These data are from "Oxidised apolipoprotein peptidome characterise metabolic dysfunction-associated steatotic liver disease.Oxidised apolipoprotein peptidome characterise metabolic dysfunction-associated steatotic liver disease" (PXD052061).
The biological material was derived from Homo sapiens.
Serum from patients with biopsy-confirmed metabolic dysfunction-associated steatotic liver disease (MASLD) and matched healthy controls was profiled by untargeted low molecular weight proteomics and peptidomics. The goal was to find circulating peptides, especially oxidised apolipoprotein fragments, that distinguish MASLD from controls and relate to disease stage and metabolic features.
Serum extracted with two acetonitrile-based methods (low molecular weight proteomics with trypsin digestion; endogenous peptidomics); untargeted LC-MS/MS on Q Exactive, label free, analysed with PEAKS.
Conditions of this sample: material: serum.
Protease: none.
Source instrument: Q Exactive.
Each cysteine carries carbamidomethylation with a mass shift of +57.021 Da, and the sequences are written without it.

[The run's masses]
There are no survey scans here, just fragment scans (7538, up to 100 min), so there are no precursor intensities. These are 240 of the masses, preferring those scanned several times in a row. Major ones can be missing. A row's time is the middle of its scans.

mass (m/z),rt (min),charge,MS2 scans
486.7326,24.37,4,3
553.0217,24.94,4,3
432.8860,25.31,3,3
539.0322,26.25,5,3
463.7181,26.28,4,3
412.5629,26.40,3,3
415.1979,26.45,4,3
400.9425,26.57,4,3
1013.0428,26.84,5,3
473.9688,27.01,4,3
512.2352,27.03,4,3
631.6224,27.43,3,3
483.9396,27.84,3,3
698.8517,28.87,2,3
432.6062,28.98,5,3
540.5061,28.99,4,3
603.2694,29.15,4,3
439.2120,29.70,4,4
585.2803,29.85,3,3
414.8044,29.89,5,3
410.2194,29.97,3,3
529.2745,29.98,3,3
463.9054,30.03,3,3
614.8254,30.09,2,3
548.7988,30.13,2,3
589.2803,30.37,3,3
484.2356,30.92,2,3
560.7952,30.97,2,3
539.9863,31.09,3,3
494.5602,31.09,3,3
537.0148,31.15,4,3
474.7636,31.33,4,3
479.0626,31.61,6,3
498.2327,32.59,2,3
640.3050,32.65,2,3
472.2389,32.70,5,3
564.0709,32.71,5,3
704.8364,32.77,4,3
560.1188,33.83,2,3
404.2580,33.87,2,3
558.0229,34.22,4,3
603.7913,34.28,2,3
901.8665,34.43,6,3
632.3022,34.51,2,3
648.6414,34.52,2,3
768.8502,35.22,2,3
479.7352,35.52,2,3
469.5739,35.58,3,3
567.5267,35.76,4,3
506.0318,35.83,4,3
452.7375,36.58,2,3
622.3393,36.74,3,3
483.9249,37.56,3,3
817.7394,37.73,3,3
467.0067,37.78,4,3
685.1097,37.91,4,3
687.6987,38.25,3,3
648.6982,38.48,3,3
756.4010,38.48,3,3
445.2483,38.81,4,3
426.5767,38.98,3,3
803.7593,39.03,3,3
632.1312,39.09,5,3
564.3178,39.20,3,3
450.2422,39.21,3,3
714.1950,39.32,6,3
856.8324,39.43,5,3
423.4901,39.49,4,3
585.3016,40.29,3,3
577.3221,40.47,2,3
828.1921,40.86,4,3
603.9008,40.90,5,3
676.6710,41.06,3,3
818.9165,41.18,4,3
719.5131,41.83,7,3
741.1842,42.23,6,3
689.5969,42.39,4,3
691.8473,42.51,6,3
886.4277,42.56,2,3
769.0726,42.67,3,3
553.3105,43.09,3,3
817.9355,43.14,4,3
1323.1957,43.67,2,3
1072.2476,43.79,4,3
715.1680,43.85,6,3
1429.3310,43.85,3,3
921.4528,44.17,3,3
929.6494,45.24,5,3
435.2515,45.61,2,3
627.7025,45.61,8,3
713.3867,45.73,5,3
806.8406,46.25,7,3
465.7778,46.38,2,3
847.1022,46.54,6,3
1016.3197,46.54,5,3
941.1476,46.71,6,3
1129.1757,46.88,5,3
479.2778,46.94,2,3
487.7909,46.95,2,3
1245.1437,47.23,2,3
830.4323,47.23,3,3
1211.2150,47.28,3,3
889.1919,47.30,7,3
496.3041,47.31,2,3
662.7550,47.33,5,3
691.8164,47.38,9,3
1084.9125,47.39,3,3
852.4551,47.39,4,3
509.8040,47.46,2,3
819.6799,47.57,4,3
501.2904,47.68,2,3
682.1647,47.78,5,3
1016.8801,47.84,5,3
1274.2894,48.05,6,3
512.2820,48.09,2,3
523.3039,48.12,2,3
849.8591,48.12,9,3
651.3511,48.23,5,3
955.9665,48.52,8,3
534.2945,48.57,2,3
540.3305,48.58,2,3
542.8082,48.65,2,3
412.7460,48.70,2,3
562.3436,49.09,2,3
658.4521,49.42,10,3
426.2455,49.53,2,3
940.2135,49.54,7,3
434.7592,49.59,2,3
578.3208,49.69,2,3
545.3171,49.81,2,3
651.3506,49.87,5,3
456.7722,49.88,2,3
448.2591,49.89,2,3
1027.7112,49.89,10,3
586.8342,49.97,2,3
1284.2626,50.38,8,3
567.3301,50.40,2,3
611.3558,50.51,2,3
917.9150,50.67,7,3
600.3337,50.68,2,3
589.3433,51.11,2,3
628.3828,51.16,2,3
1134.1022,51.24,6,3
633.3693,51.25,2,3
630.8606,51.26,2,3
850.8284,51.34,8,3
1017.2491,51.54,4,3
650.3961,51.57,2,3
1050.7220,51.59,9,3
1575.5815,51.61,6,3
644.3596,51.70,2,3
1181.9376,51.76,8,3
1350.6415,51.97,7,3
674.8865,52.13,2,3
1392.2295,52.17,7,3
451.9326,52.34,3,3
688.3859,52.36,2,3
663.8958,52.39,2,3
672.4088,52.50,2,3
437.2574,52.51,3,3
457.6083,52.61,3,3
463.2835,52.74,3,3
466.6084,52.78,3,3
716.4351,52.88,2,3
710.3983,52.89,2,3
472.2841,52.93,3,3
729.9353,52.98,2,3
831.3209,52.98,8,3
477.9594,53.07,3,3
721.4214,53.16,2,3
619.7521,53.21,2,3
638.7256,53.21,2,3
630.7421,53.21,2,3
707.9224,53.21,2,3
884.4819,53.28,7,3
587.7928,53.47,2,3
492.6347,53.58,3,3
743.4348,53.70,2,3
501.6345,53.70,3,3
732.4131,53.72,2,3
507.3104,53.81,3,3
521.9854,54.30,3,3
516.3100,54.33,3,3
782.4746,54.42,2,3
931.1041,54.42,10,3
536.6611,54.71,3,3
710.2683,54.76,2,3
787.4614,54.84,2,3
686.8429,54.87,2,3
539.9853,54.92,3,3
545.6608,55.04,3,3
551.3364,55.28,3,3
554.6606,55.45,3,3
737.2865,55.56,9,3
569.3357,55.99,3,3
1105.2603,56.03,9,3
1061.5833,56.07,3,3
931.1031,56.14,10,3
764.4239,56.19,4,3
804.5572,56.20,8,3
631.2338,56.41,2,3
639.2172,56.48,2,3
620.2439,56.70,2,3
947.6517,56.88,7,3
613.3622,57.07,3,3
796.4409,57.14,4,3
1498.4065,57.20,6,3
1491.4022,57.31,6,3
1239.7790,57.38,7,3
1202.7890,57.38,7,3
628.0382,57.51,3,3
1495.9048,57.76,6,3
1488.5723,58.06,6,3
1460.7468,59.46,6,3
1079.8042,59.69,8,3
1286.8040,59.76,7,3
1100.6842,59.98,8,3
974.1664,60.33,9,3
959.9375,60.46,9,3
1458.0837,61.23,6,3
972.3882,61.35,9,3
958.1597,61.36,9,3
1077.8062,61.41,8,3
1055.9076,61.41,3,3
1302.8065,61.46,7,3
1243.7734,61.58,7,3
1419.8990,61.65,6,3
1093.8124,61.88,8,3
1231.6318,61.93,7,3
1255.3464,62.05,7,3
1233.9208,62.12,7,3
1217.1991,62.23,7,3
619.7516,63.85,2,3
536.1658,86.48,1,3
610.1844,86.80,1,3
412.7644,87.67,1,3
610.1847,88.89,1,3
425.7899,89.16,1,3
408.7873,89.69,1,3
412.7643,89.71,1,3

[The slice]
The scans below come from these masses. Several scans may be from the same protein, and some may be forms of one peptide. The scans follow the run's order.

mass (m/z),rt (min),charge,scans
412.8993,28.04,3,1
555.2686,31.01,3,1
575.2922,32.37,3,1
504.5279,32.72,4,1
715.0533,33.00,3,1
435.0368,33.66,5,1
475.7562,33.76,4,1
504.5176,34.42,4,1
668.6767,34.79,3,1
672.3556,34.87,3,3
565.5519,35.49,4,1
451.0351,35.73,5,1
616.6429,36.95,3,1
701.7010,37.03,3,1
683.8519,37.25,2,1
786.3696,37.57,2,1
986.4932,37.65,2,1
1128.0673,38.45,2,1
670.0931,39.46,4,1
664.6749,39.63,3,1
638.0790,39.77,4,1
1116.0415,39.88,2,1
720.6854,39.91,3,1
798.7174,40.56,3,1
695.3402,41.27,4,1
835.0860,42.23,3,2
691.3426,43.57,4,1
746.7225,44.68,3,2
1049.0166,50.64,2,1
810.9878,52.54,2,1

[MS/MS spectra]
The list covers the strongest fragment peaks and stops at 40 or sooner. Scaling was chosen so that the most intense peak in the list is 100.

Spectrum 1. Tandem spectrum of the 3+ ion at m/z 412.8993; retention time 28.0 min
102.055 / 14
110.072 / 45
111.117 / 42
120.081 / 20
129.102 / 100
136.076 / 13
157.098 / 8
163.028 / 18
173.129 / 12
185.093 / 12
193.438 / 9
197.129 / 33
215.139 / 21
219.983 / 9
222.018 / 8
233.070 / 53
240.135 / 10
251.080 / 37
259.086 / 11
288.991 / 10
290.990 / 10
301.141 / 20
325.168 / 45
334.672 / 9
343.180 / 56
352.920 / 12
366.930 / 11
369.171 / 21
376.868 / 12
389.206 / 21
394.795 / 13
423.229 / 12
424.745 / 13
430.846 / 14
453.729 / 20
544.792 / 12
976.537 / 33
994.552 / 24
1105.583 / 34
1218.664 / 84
Explained peaks:
y4+: 389.206
b8++: 424.745
b10+ +AG: 976.537
b11+ +E: 1105.583
b11-NH3++: 544.792
Imm-E: 102.055
Imm-F: 120.081
Leading candidate: KSSFITALAGEL (30%); TLYQTKIQEL (30%); other (40%)
The evidence is split between these peptides.
From: Mitochondrial chaperone BCS1 (BCS1L, Q9Y276), if the peptide is right

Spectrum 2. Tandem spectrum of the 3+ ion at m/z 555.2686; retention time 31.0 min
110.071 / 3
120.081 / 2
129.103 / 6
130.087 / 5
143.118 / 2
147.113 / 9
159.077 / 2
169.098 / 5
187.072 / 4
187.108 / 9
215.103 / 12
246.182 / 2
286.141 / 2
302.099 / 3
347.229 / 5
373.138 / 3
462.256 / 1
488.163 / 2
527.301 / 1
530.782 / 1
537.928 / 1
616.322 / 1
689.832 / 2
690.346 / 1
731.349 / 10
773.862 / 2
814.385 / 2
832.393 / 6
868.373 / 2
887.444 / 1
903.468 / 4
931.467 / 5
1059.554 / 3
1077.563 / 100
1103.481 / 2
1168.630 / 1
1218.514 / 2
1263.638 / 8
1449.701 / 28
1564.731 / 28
Explained peaks:
y1+ +K: 147.113
y2+ +V: 246.182
y3+ +T: 347.229
y4+ +D: 462.256
y9+: 1077.563
y11+ +AD: 1263.638
y12++ +D: 689.832
y13+ +A: 1449.701
y14+ +D: 1564.731
b2+ +VD: 215.103
b3+ +A: 286.141
y1-H2O+: 129.103
y1-NH3+: 130.087
y9-H2O+: 1059.554
y9-NH3++: 530.782
y14-H2O++: 773.862
a2+: 187.108
int. DA-CO: 159.077
int. DA: 187.072
int. DAD: 302.099
int. DADA: 373.138
int. PRQYA: 616.322
int. PRQYAD: 731.349
Leading candidate: VDADADPRQYADTVK (99%)
From: Monocyte differentiation antigen CD14 (CD14, P08571)

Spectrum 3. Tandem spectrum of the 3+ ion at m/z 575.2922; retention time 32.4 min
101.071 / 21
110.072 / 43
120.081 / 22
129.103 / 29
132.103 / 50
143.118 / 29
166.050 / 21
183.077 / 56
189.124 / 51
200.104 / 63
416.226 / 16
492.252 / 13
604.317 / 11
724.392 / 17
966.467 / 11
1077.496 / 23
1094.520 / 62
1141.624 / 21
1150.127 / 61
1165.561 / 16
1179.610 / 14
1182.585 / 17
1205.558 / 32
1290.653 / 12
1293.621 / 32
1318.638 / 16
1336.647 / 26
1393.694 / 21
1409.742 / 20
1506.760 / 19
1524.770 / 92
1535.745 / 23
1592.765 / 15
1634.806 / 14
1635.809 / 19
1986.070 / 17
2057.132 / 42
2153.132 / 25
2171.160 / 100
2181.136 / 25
Explained peaks:
y1+ +L: 132.103
y2+ +G: 189.124
y12+: 1409.742
y13+ +D: 1524.770
b2+ +AQ: 200.104
b10+: 1165.561
b11+ +Q: 1293.621
b13+ +LE: 1535.745
b14+ +G: 1592.765
y13-H2O+: 1506.760
y14-H2O+: 1634.806
y14-NH3+: 1635.809
b2-NH3+: 183.077
Imm-Q: 101.071
Imm-H: 110.072
Leading candidate: AQDTQEKLNHQLEGL (90%)
From: Apolipoprotein A-IV (APOA4, P06727)

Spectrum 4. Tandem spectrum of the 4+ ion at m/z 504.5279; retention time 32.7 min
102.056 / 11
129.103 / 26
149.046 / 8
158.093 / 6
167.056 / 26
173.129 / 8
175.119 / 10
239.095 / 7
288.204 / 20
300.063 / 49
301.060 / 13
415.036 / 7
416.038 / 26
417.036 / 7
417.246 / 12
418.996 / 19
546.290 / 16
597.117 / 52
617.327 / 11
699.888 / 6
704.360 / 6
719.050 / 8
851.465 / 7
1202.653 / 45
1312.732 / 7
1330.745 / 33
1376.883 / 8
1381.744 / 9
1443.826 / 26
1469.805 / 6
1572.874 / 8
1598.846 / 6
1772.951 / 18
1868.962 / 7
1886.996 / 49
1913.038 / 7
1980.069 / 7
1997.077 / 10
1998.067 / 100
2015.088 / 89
Explained peaks:
y1+ +R: 175.119
y2+ +L: 288.204
y3+ +E: 417.246
y4+ +E: 546.290
y5+ +A: 617.327
y6+ +S: 704.360
y11+: 1202.653
y12+ +K: 1330.745
y13+ +L: 1443.826
y14+ +E: 1572.874
y15++ +E: 851.465
y16+ +A: 1772.951
y17+ +N: 1886.996
b13++: 699.888
b14+ +A: 1469.805
b15+ +E: 1598.846
y1-NH3+: 158.093
y12-H2O+: 1312.732
b13-NH3+: 1381.744
p+: 2015.088
Imm-E: 102.056
Leading candidate: KNAEELKARISASAEELR (99%)
From: Apolipoprotein A-IV (APOA4, P06727)

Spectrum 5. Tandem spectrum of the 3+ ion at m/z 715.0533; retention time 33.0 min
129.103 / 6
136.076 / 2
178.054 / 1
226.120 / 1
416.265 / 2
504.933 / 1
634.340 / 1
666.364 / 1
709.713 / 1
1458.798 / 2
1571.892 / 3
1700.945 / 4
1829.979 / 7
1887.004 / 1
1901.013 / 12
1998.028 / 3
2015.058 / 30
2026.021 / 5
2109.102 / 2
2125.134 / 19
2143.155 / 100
Compared with scan 4, the neutral mass is about 128.06 Da heavier. Shifted by that mass: scan 4's y2+ to 416.265 (y3+ here), y12+ to 1458.798 (y13+ here), y13+ to 1571.892 (y14+ here), y14+ to 1700.945 (y15+ here), y16+ to 1901.013 (y17+ here).
Explained peaks:
y3+ +LRQ: 416.265
y13+: 1458.798
y14+ +L: 1571.892
y15+ +E: 1700.945
y16+ +E: 1829.979
y17+ +A: 1901.013
y17+++: 634.340
y18+ +N: 2015.058
y18-NH3+: 1998.028
b2-NH3+: 226.120
p+: 2143.155
Leading candidate: KNAEELKARISASAEELRQ (90%)
From: Apolipoprotein A-IV (APOA4, P06727)

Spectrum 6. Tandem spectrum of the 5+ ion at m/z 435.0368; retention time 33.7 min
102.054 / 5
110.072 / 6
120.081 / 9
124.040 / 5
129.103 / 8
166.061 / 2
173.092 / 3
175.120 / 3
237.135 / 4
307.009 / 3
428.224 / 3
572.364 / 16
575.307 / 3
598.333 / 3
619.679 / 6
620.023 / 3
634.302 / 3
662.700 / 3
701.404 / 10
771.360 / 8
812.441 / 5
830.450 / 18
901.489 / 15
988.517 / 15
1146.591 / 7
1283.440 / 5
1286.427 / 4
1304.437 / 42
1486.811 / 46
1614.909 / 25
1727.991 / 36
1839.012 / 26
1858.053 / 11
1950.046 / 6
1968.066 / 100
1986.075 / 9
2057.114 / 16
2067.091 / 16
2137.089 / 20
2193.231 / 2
Explained peaks:
y1+ +R: 175.120
y4+ +LRQ: 572.364
y5+ +E: 701.404
y6+ +E: 830.450
y7+ +A: 901.489
y8+ +S: 988.517
y10+ +SA: 1146.591
y13+ +ARI: 1486.811
y14+ +K: 1614.909
y15+ +L: 1727.991
y16+++ +E: 619.679
y17+ +E: 1986.075
y17+++: 662.700
y18+ +A: 2057.114
y6-H2O+: 812.441
y16-H2O+: 1839.012
y17-H2O+: 1968.066
Imm-E: 102.054
Leading candidate: NAEELKARISASAEELRQR (99%)
From: Apolipoprotein A-IV (APOA4, P06727)

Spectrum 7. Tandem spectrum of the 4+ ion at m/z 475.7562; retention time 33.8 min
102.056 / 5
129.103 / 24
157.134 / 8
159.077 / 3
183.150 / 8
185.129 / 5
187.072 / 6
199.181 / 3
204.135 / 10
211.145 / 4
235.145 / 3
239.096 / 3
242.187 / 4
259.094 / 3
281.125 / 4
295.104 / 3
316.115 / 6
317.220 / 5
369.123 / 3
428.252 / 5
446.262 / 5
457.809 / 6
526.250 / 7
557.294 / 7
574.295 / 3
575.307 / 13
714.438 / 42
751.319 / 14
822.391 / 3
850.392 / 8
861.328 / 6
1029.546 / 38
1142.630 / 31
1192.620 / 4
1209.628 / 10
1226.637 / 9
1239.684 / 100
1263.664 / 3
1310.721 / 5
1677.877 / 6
Explained peaks:
y2+ +KG: 204.135
y3+ +L: 317.220
y4+ +E: 446.262
y5+ +E: 575.307
b2+ +AD: 187.072
b3+ +E: 316.115
b5+ +LK: 557.294
b11+: 1226.637
y4-H2O+: 428.252
a2+: 159.077
Imm-E: 102.056
Leading candidate: ADELKAKIDQNVEELKG (99%)
From: Apolipoprotein A-IV (APOA4, P06727)

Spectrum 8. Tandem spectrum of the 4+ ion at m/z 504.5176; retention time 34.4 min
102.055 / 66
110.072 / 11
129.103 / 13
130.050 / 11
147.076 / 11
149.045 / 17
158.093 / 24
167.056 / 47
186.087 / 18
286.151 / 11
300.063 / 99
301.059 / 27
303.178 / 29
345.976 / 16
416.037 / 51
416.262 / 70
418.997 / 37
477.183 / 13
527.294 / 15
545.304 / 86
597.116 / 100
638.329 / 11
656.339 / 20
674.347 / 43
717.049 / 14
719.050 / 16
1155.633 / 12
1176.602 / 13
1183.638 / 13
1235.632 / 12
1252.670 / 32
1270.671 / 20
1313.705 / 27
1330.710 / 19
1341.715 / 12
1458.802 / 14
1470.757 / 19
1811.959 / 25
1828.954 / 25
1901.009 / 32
Relative to scan 5, the neutral mass is about 128.10 Da lighter. Recurring here: that scan's y3+, y13+ and y17+.
Explained peaks:
y1+ +Q: 147.076
y2+ +R: 303.178
y3+ +L: 416.262
y4+ +E: 545.304
y5+ +E: 674.347
y12+: 1330.710
y13+ +K: 1458.802
y17+: 1901.009
b2+ +NA: 186.087
b11+: 1183.638
b12+ +S: 1270.671
b13+ +A: 1341.715
b14+ +E: 1470.757
y1-NH3+: 130.050
y2-NH3+: 286.151
y4-H2O+: 527.294
y5-H2O+: 656.339
y16-H2O+: 1811.959
b12-H2O+: 1252.670
a2+: 158.093
Imm-E: 102.055
Leading candidate: NAEELKARISASAEELRQ (99%)
From: Apolipoprotein A-IV (APOA4, P06727)

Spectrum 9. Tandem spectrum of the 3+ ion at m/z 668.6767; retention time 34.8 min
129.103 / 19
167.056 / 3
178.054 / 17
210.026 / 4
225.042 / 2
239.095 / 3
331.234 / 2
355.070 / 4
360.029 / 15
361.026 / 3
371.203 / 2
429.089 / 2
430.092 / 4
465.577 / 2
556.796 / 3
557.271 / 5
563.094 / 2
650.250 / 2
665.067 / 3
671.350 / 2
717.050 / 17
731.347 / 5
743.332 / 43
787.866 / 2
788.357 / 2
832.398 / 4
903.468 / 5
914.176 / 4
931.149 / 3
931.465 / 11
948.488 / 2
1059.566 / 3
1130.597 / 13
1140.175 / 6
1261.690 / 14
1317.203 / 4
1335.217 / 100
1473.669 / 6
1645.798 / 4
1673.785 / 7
Explained peaks:
y3+ +KAL: 331.234
y11+: 1261.690
b3+ +RVD: 371.203
b5+ +AD: 557.271
b7+ +AD: 743.332
b13+: 1473.669
b14++ +T: 787.866
b15+ +V: 1673.785
a15+: 1645.798
int. PRQYAD: 731.347
Leading candidate: RVDADADPRQYADTVKAL (90%)
From: Monocyte differentiation antigen CD14 (CD14, P08571)

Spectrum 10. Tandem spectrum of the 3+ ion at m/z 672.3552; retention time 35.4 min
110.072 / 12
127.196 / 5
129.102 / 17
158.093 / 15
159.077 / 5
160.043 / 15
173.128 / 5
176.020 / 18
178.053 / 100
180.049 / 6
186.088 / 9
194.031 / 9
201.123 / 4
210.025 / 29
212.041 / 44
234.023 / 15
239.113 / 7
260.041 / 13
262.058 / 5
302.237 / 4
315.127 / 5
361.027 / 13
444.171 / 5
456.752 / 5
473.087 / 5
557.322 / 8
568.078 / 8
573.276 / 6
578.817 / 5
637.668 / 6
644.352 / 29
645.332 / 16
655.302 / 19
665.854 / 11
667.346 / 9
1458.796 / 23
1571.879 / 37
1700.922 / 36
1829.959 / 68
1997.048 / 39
Relative to scan 5, the neutral mass is about 128.09 Da lighter. Recurring here: that scan's y13+, y14+, y15+ and y16+.
Explained peaks:
y12++: 665.854
y13+ +K: 1458.796
y14+ +L: 1571.879
y15+ +E: 1700.922
y16+ +E: 1829.959
b2+ +NA: 186.088
b3+ +E: 315.127
b4+ +E: 444.171
a2+: 158.093
Leading candidate: NAEELKARISASAEELRQ (90%)
From: Apolipoprotein A-IV (APOA4, P06727)

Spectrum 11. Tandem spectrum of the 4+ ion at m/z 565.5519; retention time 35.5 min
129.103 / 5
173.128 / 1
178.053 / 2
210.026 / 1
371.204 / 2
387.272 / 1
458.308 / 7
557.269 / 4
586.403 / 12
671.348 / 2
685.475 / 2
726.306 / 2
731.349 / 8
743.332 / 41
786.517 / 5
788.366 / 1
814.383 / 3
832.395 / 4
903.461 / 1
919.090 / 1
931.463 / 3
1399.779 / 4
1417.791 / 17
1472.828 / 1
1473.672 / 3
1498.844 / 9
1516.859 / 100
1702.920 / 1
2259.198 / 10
Compared with scan 9, this peptide measures about 255.17 Da heavier. Shared peaks include scan 9's b3+, b5+, b7+ and b13+. Moved by the same mass: that scan's y3+ to 586.403 (y5+ here), y11+ to 1516.859 (y13+ here).
Explained peaks:
y3+ +LRV: 387.272
y4+ +A: 458.308
y5+ +K: 586.403
y6+ +V: 685.475
y7+ +T: 786.517
y13+: 1516.859
y15+ +AD: 1702.920
b3+ +RVD: 371.204
b5+ +AD: 557.269
b7+ +AD: 743.332
b13+: 1473.672
y13-H2O+: 1498.844
b7-NH3+: 726.306
p+: 2259.198
int. PRQYAD: 731.349
Leading candidate: RVDADADPRQYADTVKALRV (90%)
From: Monocyte differentiation antigen CD14 (CD14, P08571)

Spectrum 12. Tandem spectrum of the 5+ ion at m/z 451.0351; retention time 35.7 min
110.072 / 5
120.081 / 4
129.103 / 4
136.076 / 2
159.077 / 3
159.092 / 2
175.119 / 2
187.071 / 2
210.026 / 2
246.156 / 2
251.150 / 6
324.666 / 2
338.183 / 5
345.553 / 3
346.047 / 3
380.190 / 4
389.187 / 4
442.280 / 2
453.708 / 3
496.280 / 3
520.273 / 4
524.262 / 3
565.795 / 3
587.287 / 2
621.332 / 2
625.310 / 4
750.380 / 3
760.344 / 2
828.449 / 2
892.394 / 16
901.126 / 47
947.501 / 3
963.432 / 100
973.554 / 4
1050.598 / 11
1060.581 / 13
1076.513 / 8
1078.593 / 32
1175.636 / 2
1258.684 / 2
Explained peaks:
y2+ +RA: 246.156
y5++ +MRD: 324.666
y6++ +E: 389.187
y7++ +E: 453.708
y8+ +G: 963.432
y9+ +L: 1076.513
y10++ +P: 587.287
b2+ +LH: 251.150
b3+ +E: 380.190
b5+ +LQ: 621.332
b6+ +E: 750.380
b8++ +KL: 496.280
b9+ +S: 1078.593
b10+ +P: 1175.636
y6-NH3+: 760.344
b8-H2O+: 973.554
b9-H2O+: 1060.581
a9+: 1050.598
int. GE-CO: 159.077
int. GE: 187.071
Imm-H: 110.072
Leading candidate: LHELQEKLSPLGEEMRDRA (99%)
From: Apolipoprotein A-I (APOA1, P02647)

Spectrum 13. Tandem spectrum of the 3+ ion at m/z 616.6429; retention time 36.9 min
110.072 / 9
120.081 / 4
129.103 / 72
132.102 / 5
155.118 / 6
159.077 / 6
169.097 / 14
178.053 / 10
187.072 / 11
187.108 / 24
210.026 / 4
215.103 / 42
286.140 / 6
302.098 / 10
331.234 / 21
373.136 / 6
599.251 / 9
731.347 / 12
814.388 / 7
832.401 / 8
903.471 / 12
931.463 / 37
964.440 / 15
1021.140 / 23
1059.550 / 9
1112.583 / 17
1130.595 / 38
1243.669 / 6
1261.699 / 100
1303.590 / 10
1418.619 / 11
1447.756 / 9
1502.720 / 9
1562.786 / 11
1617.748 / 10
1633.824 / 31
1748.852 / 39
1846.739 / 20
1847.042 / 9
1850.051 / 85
Relative to scan 9, the neutral mass is about 156.10 Da lighter. Recurring here: scan 9's y3+ and y11+. Moved by the same mass: that scan's b3+ to 215.103 (b2+ here).
Explained peaks:
y1+ +L: 132.102
y3+ +KA: 331.234
y11+: 1261.699
y13+ +AD: 1447.756
y14+ +D: 1562.786
y15+ +A: 1633.824
y16+ +D: 1748.852
b2+ +VD: 215.103
b3+ +A: 286.140
b13+: 1418.619
b15-H2O++: 814.388
a2+: 187.108
int. DAD: 302.098
int. DADA: 373.136
int. PRQYAD: 731.347
Leading candidate: VDADADPRQYADTVKAL (99%)
From: Monocyte differentiation antigen CD14 (CD14, P08571)

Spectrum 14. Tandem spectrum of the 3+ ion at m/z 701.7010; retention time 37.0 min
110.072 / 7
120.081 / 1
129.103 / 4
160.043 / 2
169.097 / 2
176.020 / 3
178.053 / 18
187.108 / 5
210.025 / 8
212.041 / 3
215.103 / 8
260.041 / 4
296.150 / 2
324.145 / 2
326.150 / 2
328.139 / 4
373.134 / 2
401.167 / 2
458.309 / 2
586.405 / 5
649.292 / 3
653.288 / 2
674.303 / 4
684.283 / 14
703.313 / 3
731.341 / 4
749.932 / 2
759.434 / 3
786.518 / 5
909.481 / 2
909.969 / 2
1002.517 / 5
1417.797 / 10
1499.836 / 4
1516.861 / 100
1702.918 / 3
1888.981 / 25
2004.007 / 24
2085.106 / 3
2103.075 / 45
Against scan 11, the neutral mass is about 156.10 Da lighter. Recurring here: that scan's y4+, y5+, y7+, y13+ and y15+. Shifted by that mass: scan 11's b3+ to 215.103 (b2+ here), b5+ to 401.167 (b4+ here).
Explained peaks:
y4+: 458.309
y5+ +K: 586.405
y7+ +TV: 786.518
y13+: 1516.861
y15+ +AD: 1702.918
y16++ +D: 909.481
y17+ +A: 1888.981
y18+ +D: 2004.007
y18++: 1002.517
b2+ +VD: 215.103
b4+ +AD: 401.167
b7+ +ADP: 684.283
y13-NH3+: 1499.836
y13-H2O++: 749.932
a2+: 187.108
p+: 2103.075
int. DADA: 373.134
Leading candidate: VDADADPRQYADTVKALRV (99%)
From: Monocyte differentiation antigen CD14 (CD14, P08571)

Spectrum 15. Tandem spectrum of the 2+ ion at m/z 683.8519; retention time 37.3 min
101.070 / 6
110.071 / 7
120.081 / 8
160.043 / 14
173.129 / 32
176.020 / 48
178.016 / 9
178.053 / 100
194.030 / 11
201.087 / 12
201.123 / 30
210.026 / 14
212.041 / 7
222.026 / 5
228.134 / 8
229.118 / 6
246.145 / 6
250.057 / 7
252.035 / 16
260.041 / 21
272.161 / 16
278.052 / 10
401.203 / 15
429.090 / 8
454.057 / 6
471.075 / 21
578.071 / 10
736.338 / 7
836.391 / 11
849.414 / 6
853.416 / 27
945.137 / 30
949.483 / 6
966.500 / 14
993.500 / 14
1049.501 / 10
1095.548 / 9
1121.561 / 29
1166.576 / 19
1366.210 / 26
Explained peaks:
y2+ +QV: 246.145
y8+: 853.416
y9+ +L: 966.500
y10+ +E: 1095.548
y11+ +A: 1166.576
b2+ +SL: 201.123
b3+ +A: 272.161
b4+ +E: 401.203
b10+: 993.500
b11+ +Q: 1121.561
y2-H2O+: 228.134
y2-NH3+: 229.118
y8-NH3+: 836.391
y9-NH3+: 949.483
a2+: 173.129
Imm-Q: 101.070
Imm-H: 110.071
Leading candidate: SLAELGGHLDQQV (99%)
From: Apolipoprotein A-IV (APOA4, P06727)

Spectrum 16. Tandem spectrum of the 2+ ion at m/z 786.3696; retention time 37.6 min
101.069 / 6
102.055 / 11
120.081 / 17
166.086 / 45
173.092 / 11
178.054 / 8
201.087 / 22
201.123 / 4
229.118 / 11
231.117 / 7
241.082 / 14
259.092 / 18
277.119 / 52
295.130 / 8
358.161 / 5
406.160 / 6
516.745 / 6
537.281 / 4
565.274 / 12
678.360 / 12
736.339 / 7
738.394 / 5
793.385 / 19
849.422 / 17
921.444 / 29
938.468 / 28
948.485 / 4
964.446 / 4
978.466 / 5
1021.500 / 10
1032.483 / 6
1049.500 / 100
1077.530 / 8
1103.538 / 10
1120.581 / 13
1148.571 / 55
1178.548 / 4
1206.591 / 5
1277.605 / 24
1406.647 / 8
Explained peaks:
y1+ +F: 166.086
y2+ +E: 295.130
b2+ +AE: 201.087
b6+: 565.274
b7+ +L: 678.360
b8+ +D: 793.385
b9+ +Q: 921.444
b10+ +Q: 1049.500
b11+ +V: 1148.571
b12+ +E: 1277.605
b13+ +E: 1406.647
y2-H2O+: 277.119
y3-H2O+: 406.160
b10-NH3+: 1032.483
b10-NH3++: 516.745
a2+: 173.092
a6+: 537.281
a11+: 1120.581
int. LD-CO: 201.123
int. LD: 229.118
int. EE-H2O: 241.082
int. EE: 259.092
int. VEE: 358.161
Imm-Q: 101.069
Imm-E: 102.055
Imm-F: 120.081
Leading candidate: AELGGHLDQQVEEF (99%)
From: Apolipoprotein A-IV (APOA4, P06727)

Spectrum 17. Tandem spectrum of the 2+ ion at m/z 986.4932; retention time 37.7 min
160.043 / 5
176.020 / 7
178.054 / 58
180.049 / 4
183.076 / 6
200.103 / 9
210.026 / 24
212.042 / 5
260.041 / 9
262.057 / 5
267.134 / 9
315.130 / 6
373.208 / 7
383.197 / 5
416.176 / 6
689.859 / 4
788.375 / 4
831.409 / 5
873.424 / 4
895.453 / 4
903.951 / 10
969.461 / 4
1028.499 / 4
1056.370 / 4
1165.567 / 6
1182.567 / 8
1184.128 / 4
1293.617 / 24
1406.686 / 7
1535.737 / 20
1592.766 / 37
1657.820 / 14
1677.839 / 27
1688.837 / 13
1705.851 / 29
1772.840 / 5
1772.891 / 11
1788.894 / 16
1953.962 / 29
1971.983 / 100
Against scan 3, this peptide measures about 248.12 Da heavier. The peaks in common include that scan's b2+, b10+, b11+, b13+ and b14+. Shifted by that mass: that scan's y13+ to 1772.891 (y15+ here).
Explained peaks:
y2+ +TF: 267.134
y15+: 1772.891
b2+ +AQ: 200.103
b3+ +D: 315.130
b4+ +T: 416.176
b9+: 1028.499
b10+ +H: 1165.567
b11+ +Q: 1293.617
b13+ +LE: 1535.737
b14+ +G: 1592.766
b15+ +L: 1705.851
b16++ +T: 903.951
b2-NH3+: 183.076
b14-NH3++: 788.375
b16-H2O+: 1788.894
p+: 1971.983
Leading candidate: AQDTQEKLNHQLEGLTF (99%)
From: Apolipoprotein A-IV (APOA4, P06727)

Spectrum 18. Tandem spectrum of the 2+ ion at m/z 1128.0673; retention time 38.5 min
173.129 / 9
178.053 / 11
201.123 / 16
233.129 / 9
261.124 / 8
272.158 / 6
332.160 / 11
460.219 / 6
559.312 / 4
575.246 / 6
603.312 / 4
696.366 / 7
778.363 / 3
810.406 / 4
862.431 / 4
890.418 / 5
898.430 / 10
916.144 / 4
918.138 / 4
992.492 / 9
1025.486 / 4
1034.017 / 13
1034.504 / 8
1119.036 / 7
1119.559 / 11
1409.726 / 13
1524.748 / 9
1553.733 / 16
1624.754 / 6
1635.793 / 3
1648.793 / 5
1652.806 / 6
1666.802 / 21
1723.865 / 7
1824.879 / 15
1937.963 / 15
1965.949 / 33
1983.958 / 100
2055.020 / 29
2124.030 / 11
Against scan 3, the neutral mass is about 531.27 Da heavier. Shared peaks include scan 3's y12+ and y13+. Moved by the same mass: that scan's b11+ to 1824.879 (b16+ here), b14+ to 2124.030 (b19+ here).
Explained peaks:
y5+: 559.312
y6+ +H: 696.366
y7+ +N: 810.406
y12+: 1409.726
y13+ +D: 1524.748
y14+ +Q: 1652.806
y15+ +A: 1723.865
y15++: 862.431
y17+ +PY: 1983.958
y17++: 992.492
y18+ +A: 2055.020
b2+ +SL: 201.123
b3+ +A: 272.158
b6+ +PYA: 603.312
b16+: 1824.879
b17+ +L: 1937.963
b18++ +E: 1034.017
b19+ +G: 2124.030
y14-NH3+: 1635.793
y17-H2O+: 1965.949
b18-NH3++: 1025.486
a2+: 173.129
p-NH3++: 1119.559
int. PY-CO: 233.129
int. PY: 261.124
int. APY: 332.160
int. PYAQ: 460.219
int. PYAQD: 575.246
Leading candidate: SLAPYAQDTQEKLNHQLEGL (99%)
From: Apolipoprotein A-IV (APOA4, P06727)

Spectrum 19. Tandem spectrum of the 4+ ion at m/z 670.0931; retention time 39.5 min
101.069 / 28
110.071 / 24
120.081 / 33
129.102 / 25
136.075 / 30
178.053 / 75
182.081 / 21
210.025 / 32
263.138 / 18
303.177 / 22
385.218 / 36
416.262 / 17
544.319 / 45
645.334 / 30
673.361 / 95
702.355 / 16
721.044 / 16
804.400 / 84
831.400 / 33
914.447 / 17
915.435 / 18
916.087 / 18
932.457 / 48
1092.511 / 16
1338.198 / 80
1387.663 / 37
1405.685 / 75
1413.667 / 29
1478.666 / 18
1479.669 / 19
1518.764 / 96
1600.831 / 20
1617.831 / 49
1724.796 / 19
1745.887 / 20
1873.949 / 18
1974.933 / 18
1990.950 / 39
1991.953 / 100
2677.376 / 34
Explained peaks:
y2+ +RQ: 303.177
y3+ +L: 416.262
y4+ +Q: 544.319
y5+ +E: 673.361
y6+ +M: 804.400
y7+ +Q: 932.457
b3+ +RVE: 385.218
b5+ +PY: 645.334
b6+ +G: 702.355
b7+ +E: 831.400
b9+ +NF: 1092.511
b12+ +NKA: 1405.685
b13+ +L: 1518.764
b14+ +V: 1617.831
b15+ +Q: 1745.887
b16+ +Q: 1873.949
y7-H2O+: 914.447
y7-NH3+: 915.435
b2-NH3++: 120.081
b12-H2O+: 1387.663
Imm-Y: 136.075
Leading candidate: RVEPYGENFNKALVQQMEQLRQ (99%)
From: Apolipoprotein A-IV (APOA4, P06727)

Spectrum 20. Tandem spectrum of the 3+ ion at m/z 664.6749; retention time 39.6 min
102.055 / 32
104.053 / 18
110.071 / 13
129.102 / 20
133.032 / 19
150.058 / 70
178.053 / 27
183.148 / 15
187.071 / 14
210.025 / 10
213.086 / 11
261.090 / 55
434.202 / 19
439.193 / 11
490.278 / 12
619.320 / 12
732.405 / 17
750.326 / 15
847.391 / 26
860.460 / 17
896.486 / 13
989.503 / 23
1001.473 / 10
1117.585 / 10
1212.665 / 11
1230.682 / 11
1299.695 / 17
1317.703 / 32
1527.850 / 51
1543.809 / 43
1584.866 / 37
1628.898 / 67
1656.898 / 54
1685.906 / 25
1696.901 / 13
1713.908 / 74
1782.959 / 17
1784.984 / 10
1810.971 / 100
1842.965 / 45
Explained peaks:
y1+ +M: 150.058
b4+: 490.278
b5+ +E: 619.320
b6+ +L: 732.405
b7+ +Q: 860.460
b8+ +E: 989.503
b9+ +K: 1117.585
b10+ +L: 1230.682
b11+ +S: 1317.703
b13+ +PL: 1527.850
b14+ +G: 1584.866
b15+ +E: 1713.908
b16+ +E: 1842.965
y2-H2O+: 261.090
b10-H2O+: 1212.665
b11-H2O+: 1299.695
b15-NH3+: 1696.901
int. GE: 187.071
Imm-E: 102.055
Imm-M: 104.053
Imm-H: 110.071
Leading candidate: (-17.03)-QKLHELQEKLSPLGEEM (99%)
From: Apolipoprotein A-I (APOA1, P02647)

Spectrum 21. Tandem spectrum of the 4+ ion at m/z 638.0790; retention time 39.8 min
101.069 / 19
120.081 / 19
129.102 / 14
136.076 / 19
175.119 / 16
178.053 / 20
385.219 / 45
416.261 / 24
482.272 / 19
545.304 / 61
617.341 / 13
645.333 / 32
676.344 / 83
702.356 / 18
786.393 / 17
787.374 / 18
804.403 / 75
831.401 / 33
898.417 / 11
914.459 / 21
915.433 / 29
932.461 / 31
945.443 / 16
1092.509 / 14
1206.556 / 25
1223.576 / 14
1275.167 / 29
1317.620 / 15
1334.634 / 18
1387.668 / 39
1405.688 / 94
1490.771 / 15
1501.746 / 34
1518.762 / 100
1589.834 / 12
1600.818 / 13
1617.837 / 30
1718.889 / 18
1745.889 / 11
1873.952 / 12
Against scan 19, this peptide measures about 128.06 Da lighter. Recurring here: scan 19's b6+, b7+, b9+, b12+, b13+, b14+, b15+ and b16+. Moved by the same mass: that scan's y2+ to 175.119 (y1+ here), y4+ to 416.261 (y3+ here), y5+ to 545.304 (y4+ here), y6+ to 676.344 (y5+ here), y7+ to 804.403 (y6+ here).
Explained peaks:
y1+ +R: 175.119
y3+ +QL: 416.261
y4+ +E: 545.304
y5+ +M: 676.344
y6+ +Q: 804.403
y7+ +Q: 932.461
y14+: 1718.889
b3+ +RVE: 385.219
b4+ +P: 482.272
b5+ +Y: 645.333
b6+ +G: 702.356
b7+ +E: 831.401
b8+ +N: 945.443
b9+ +F: 1092.509
b10+ +N: 1206.556
b12+ +KA: 1405.688
b13+ +L: 1518.762
b14+ +V: 1617.837
b15+ +Q: 1745.889
b16+ +Q: 1873.952
y6-H2O+: 786.393
y6-NH3+: 787.374
y7-H2O+: 914.459
y7-NH3+: 915.433
b2-NH3++: 120.081
b11-NH3+: 1317.620
b12-H2O+: 1387.668
b13-NH3+: 1501.746
b14-NH3+: 1600.818
a5+: 617.341
a13+: 1490.771
a14+: 1589.834
Imm-Y: 136.076
Leading candidate: RVEPYGENFNKALVQQMEQLR (99%)
From: Apolipoprotein A-IV (APOA4, P06727)

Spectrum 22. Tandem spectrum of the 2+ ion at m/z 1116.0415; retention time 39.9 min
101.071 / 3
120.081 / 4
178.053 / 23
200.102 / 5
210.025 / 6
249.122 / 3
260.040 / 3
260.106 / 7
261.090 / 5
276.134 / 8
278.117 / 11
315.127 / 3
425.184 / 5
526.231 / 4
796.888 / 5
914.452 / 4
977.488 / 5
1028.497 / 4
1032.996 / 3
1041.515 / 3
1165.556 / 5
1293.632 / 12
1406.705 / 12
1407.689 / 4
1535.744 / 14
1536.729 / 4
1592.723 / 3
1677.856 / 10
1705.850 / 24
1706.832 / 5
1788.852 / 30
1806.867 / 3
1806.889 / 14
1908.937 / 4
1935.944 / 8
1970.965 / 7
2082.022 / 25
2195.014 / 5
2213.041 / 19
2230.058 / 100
Compared with scan 17, this peptide measures about 259.10 Da heavier. Recurring here: scan 17's b2+, b3+, b9+, b10+, b11+, b13+ and b15+. Shifted by that mass: that scan's y2+ to 526.231 (y4+ here).
Explained peaks:
y2+ +QM: 278.117
y3+ +F: 425.184
y4+ +T: 526.231
b2+ +AQ: 200.102
b3+ +D: 315.127
b8+: 914.452
b9+ +N: 1028.497
b10+ +H: 1165.556
b11+ +Q: 1293.632
b12+ +L: 1406.705
b13+ +E: 1535.744
b14++ +G: 796.888
b15+ +L: 1705.850
b16+ +T: 1806.889
b17++ +F: 977.488
b18+ +Q: 2082.022
b18++: 1041.515
y2-H2O+: 260.106
y2-NH3+: 261.090
b17-H2O+: 1935.944
b18-NH3++: 1032.996
a15+: 1677.856
int. TF: 249.122
int. FQ: 276.134
Imm-Q: 101.071
Imm-F: 120.081
Leading candidate: AQDTQEKLNHQLEGLTFQM (99%)
From: Apolipoprotein A-IV (APOA4, P06727)

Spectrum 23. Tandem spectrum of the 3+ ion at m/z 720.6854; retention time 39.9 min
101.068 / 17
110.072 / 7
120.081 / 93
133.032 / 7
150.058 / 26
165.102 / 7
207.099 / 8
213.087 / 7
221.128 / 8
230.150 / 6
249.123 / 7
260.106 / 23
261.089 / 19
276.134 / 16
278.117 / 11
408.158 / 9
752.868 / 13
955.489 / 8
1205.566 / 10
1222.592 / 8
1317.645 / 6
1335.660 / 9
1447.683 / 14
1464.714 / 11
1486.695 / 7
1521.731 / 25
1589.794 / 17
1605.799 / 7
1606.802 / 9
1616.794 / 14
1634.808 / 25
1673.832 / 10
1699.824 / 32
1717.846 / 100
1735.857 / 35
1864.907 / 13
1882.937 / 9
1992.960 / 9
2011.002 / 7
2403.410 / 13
Relative to scan 22, this peptide measures about 71.03 Da lighter. Recurring here: scan 22's y2+. Moved by the same mass: scan 22's b11+ to 1222.592 (b10+ here), b12+ to 1335.660 (b11+ here), b13+ to 1464.714 (b12+ here), b15+ to 1634.808 (b14+ here), b16+ to 1735.857 (b15+ here).
Explained peaks:
y1+ +M: 150.058
y2+ +Q: 278.117
y11+: 1317.645
b10+: 1222.592
b11+ +L: 1335.660
b12+ +E: 1464.714
b13+ +G: 1521.731
b14+ +L: 1634.808
b15+ +T: 1735.857
b16+ +F: 1882.937
b17+ +Q: 2011.002
y2-H2O+: 260.106
y2-NH3+: 261.089
y3-NH3+: 408.158
b10-NH3+: 1205.566
b12-NH3+: 1447.683
b13-NH3++: 752.868
b14-H2O+: 1616.794
b15-H2O+: 1717.846
b16-H2O+: 1864.907
b17-H2O+: 1992.960
int. TF-CO: 221.128
int. TF: 249.123
int. FQ: 276.134
Imm-H: 110.072
Imm-F: 120.081
Leading candidate: QDTQEKLNHQLEGLTFQM (99%)
From: Apolipoprotein A-IV (APOA4, P06727)

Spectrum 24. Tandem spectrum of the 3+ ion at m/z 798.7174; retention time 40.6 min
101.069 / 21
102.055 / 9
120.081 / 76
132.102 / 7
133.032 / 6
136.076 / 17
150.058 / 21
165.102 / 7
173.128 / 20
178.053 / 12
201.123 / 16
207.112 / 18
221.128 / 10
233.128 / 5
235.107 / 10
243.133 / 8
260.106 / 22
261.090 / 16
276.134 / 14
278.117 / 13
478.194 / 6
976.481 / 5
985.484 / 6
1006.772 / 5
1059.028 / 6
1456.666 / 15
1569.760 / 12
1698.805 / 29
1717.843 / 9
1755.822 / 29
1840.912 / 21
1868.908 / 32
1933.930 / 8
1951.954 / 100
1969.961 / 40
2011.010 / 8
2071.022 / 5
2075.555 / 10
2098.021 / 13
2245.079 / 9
Relative to scan 22, the neutral mass is about 163.06 Da heavier. Shared peaks include scan 22's y2+. Moved by the same mass: that scan's b3+ to 478.194 (b4+ here), b11+ to 1456.666 (b12+ here), b12+ to 1569.760 (b13+ here), b13+ to 1698.805 (b14+ here), b15+ to 1868.908 (b16+ here).
Explained peaks:
y1+ +M: 150.058
y2+ +Q: 278.117
b2+ +YA: 235.107
b4+ +QD: 478.194
b12+: 1456.666
b13+ +L: 1569.760
b14+ +E: 1698.805
b15+ +G: 1755.822
b16+ +L: 1868.908
b17+ +T: 1969.961
b17++: 985.484
b18++ +F: 1059.028
b19+ +Q: 2245.079
y2-H2O+: 260.106
y2-NH3+: 261.090
b17-H2O+: 1951.954
b17-H2O++: 976.481
a2+: 207.112
a16+: 1840.912
int. LE: 243.133
int. FQ: 276.134
Imm-Q: 101.069
Imm-E: 102.055
Imm-F: 120.081
Imm-Y: 136.076
Leading candidate: YAQDTQEKLNHQLEGLTFQM (99%)
From: Apolipoprotein A-IV (APOA4, P06727)

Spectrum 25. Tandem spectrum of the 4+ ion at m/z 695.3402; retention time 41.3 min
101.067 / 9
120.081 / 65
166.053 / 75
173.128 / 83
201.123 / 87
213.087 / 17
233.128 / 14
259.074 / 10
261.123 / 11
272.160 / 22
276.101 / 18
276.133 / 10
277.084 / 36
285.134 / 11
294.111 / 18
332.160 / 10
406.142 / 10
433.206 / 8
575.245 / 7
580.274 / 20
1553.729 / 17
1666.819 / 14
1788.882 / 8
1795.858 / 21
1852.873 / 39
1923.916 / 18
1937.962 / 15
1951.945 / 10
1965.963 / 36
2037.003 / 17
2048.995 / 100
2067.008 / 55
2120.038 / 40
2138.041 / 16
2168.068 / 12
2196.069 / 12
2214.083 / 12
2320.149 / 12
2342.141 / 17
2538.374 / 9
Against scan 18, the neutral mass is about 523.21 Da heavier. Shared peaks include scan 18's b2+, b3+ and b17+.
Explained peaks:
y1+ +M(+15.99): 166.053
y2+ +Q: 294.111
b2+ +SL: 201.123
b3+ +A: 272.160
b17+: 1937.962
b18+ +E: 2067.008
y2-H2O+: 276.101
y2-NH3+: 277.084
b18-H2O+: 2048.995
b21-H2O+: 2320.149
a2+: 173.128
int. PY-CO: 233.128
int. PY: 261.123
int. FQ: 276.133
int. APY: 332.160
int. PYAQD: 575.245
Imm-F: 120.081
Leading candidate: SLAPYAQDTQEKLNHQLEGLTFQM(+15.99) (90%)
From: Apolipoprotein A-IV (APOA4, P06727)

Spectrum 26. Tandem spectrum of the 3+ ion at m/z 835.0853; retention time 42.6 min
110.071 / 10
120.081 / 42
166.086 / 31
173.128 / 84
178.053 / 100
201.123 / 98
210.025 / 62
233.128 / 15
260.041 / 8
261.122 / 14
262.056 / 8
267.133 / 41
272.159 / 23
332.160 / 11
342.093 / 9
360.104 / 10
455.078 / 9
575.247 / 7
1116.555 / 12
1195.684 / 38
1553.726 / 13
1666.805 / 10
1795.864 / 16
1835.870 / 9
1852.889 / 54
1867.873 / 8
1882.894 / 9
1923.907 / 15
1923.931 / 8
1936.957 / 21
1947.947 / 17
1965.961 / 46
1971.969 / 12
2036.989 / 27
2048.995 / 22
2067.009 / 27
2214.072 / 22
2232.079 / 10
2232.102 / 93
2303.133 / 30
Compared with scan 18, this peptide measures about 248.11 Da heavier. Recurring here: that scan's b2+ and b3+. Shifted by that mass, divided by the ion's charge: scan 18's y15+ to 1971.969 (y17+ here), y17+ to 2232.102 (y19+ here), y17++ to 1116.555 (y19++ here), y18+ to 2303.133 (y20+ here).
Explained peaks:
y1+ +F: 166.086
y2+ +T: 267.133
y17+: 1971.969
y19+ +PY: 2232.102
y19++: 1116.555
y20+ +A: 2303.133
b2+ +SL: 201.123
b3+ +A: 272.159
b18+: 2067.009
y19-H2O+: 2214.072
b18-H2O+: 2048.995
a2+: 173.128
int. PY-CO: 233.128
int. PY: 261.122
int. APY: 332.160
int. PYAQD: 575.247
Imm-H: 110.071
Imm-F: 120.081
Leading candidate: SLAPYAQDTQEKLNHQLEGLTF (90%)
From: Apolipoprotein A-IV (APOA4, P06727)

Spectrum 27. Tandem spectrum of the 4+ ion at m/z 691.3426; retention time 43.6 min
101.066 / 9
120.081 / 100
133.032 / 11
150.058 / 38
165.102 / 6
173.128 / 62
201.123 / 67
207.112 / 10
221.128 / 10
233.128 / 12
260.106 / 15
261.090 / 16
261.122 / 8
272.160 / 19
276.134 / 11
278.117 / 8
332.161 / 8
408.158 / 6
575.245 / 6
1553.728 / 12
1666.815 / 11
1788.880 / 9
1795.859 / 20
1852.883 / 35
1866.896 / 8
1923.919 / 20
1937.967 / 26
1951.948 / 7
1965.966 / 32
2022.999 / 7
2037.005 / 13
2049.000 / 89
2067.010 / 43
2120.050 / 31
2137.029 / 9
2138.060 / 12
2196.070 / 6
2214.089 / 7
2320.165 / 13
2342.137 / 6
Against scan 25, the neutral mass is about 15.99 Da lighter. The peaks in common include that scan's b2+, b3+, b17+ and b18+. Shifted by that mass: that scan's y1+ to 150.058, y2+ to 278.117.
Explained peaks:
y1+ +M: 150.058
y2+ +Q: 278.117
b2+ +SL: 201.123
b3+ +A: 272.160
b17+: 1937.967
b18+ +E: 2067.010
y2-H2O+: 260.106
y2-NH3+: 261.090
y3-NH3+: 408.158
b18-H2O+: 2049.000
b21-H2O+: 2320.165
a2+: 173.128
int. PY-CO: 233.128
int. PY: 261.122
int. FQ: 276.134
int. APY: 332.161
int. PYAQD: 575.245
Imm-F: 120.081
Leading candidate: SLAPYAQDTQEKLNHQLEGLTFQM (90%)
From: Apolipoprotein A-IV (APOA4, P06727)

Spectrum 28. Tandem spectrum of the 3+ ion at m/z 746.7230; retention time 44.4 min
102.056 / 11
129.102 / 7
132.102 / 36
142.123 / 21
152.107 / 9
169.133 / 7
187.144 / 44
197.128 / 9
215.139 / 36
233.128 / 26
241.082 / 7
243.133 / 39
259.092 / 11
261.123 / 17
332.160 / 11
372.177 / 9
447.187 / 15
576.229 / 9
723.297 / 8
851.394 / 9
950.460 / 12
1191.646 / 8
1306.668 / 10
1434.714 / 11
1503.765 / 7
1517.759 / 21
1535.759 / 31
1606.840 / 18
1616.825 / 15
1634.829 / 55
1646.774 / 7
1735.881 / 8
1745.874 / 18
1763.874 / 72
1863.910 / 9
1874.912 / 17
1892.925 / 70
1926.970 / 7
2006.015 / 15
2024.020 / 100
Explained peaks:
y1+ +L: 132.102
y16+: 1926.970
y17+ +P: 2024.020
b2+ +LT: 215.139
y2-H2O+: 243.133
y3-H2O+: 372.177
y17-H2O+: 2006.015
b2-H2O+: 197.128
b13-NH3+: 1503.765
a2+: 187.144
int. PY-CO: 233.128
int. EE-H2O: 241.082
int. EE: 259.092
int. PY: 261.123
int. PYA: 332.160
int. PYAD: 447.187
int. PYADE: 576.229
int. PYADEF: 723.297
Imm-E: 102.056
Leading candidate: LTPYADEFKVKIDQTVEEL (60%); other (40%)
From: Apolipoprotein A-IV (APOA4, P06727), if the peptide is right

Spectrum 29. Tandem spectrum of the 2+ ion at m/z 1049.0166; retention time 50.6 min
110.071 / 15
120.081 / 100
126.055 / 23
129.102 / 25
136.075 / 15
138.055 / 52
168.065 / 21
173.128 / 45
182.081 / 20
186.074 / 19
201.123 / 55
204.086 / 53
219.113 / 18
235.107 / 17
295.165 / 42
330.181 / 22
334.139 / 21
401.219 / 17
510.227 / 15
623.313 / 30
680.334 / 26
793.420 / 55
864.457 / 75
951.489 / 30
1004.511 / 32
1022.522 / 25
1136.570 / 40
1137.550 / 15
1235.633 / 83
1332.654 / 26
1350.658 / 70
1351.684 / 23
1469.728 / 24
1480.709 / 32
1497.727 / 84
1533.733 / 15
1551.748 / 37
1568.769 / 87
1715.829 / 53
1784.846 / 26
Explained peaks:
y1+ +Y: 182.081
y2+ +L: 295.165
b5+: 510.227
b6+ +L: 623.313
b7+ +G: 680.334
b8+ +L: 793.420
b9+ +A: 864.457
b10+ +S: 951.489
b11+ +A: 1022.522
b12+ +N: 1136.570
b13+ +V: 1235.633
b14+ +D: 1350.658
b15+ +F: 1497.727
b16+ +A: 1568.769
b17+ +F: 1715.829
b11-H2O+: 1004.511
b14-H2O+: 1332.654
b15-NH3+: 1480.709
b16-NH3+: 1551.748
b18-H2O+: 1784.846
a15+: 1469.728
int. SL-CO: 173.128
int. SL: 201.123
int. FA: 219.113
int. FS: 235.107
int. DFA: 334.139
Imm-H: 110.071
Imm-F: 120.081
Imm-Y: 136.075
Leading candidate: GTHVDLGLASANVDFAFSLY (99%)
From: Alpha-1-antichymotrypsin (SERPINA3, P01011)

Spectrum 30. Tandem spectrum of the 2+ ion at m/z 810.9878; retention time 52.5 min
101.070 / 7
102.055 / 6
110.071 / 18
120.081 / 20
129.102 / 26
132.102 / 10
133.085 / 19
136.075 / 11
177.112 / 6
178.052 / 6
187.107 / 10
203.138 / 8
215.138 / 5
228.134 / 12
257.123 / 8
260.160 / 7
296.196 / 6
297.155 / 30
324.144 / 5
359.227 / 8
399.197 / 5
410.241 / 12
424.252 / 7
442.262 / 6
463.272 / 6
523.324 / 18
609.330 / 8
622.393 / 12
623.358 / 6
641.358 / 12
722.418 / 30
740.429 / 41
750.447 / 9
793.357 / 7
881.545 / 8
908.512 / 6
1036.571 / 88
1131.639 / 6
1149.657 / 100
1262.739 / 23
Explained peaks:
y1+ +L: 132.102
y2+ +A: 203.138
y3+ +G: 260.160
y4+ +V: 359.227
y9+: 881.545
b2+ +LT: 215.138
b5+ +VGA: 442.262
b7+ +AQ: 641.358
b8+ +V: 740.429
b10+ +PA: 908.512
b11+ +Q: 1036.571
b12+ +L: 1149.657
b13+ +L: 1262.739
b3-H2O+: 296.196
b5-H2O+: 424.252
b8-H2O+: 722.418
b12-H2O+: 1131.639
int. QV: 228.134
int. PAQ: 297.155
int. PAQL: 410.241
int. PAQLL: 523.324
int. PAQLLV: 622.393
Imm-Q: 101.070
Leading candidate: LTVGAAQVPAQLLVGAL (99%)
From: Monocyte differentiation antigen CD14 (CD14, P08571)

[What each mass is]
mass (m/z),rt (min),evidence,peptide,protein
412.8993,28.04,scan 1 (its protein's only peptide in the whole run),KSSFITALAGEL (only a guess),"BCS1L, if the peptide is right (rests on one peptide)"
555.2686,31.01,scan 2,VDADADPRQYADTVK,CD14
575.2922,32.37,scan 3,AQDTQEKLNHQLEGL,APOA4
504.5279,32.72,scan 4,KNAEELKARISASAEELR,APOA4
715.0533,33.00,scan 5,KNAEELKARISASAEELRQ,APOA4
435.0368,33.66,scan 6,NAEELKARISASAEELRQR,APOA4
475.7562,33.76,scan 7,ADELKAKIDQNVEELKG,APOA4
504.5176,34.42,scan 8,NAEELKARISASAEELRQ,APOA4
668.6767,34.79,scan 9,RVDADADPRQYADTVKAL,CD14
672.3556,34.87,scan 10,NAEELKARISASAEELRQ,APOA4
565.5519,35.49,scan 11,RVDADADPRQYADTVKALRV,CD14
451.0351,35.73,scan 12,LHELQEKLSPLGEEMRDRA,APOA1
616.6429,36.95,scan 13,VDADADPRQYADTVKAL,CD14
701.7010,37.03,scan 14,VDADADPRQYADTVKALRV,CD14
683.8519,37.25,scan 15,SLAELGGHLDQQV,APOA4
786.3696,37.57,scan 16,AELGGHLDQQVEEF,APOA4
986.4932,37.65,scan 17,AQDTQEKLNHQLEGLTF,APOA4
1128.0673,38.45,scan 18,SLAPYAQDTQEKLNHQLEGL,APOA4
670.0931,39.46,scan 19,RVEPYGENFNKALVQQMEQLRQ,APOA4
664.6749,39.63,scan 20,(-17.03)-QKLHELQEKLSPLGEEM,APOA1
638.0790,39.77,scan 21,RVEPYGENFNKALVQQMEQLR,APOA4
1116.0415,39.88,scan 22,AQDTQEKLNHQLEGLTFQM,APOA4
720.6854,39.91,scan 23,QDTQEKLNHQLEGLTFQM,APOA4
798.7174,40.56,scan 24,YAQDTQEKLNHQLEGLTFQM,APOA4
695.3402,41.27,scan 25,SLAPYAQDTQEKLNHQLEGLTFQM(+15.99),APOA4
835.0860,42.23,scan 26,SLAPYAQDTQEKLNHQLEGLTF,APOA4
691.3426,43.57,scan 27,SLAPYAQDTQEKLNHQLEGLTFQM,APOA4
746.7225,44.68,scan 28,LTPYADEFKVKIDQTVEEL (uncertain),"APOA4, if the peptide is right"
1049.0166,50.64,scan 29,GTHVDLGLASANVDFAFSLY,SERPINA3
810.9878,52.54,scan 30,LTVGAAQVPAQLLVGAL,CD14

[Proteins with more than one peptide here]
- Scans 2, 9, 11, 13, 14 and 30: 6 peptides of Monocyte differentiation antigen CD14 (CD14, P08571). These scans cover residues 72-91 and 94-110 of its 375 residues.
- Scans 3, 4, 5, 6, 7, 8, 10, 15, 16, 17, 18, 19, 21, 22, 23, 24, 25, 26 and 27: 17 peptides of Apolipoprotein A-IV (APOA4, P06727). These scans cover residues 183-199, 222-245, 247-266, 288-303 and 306-327 of its 396 residues. Scan 28 may belong here too.
- Scans 12 and 20: 2 peptides of Apolipoprotein A-I (APOA1, P02647). These scans cover residues 156-176 of its 267 residues.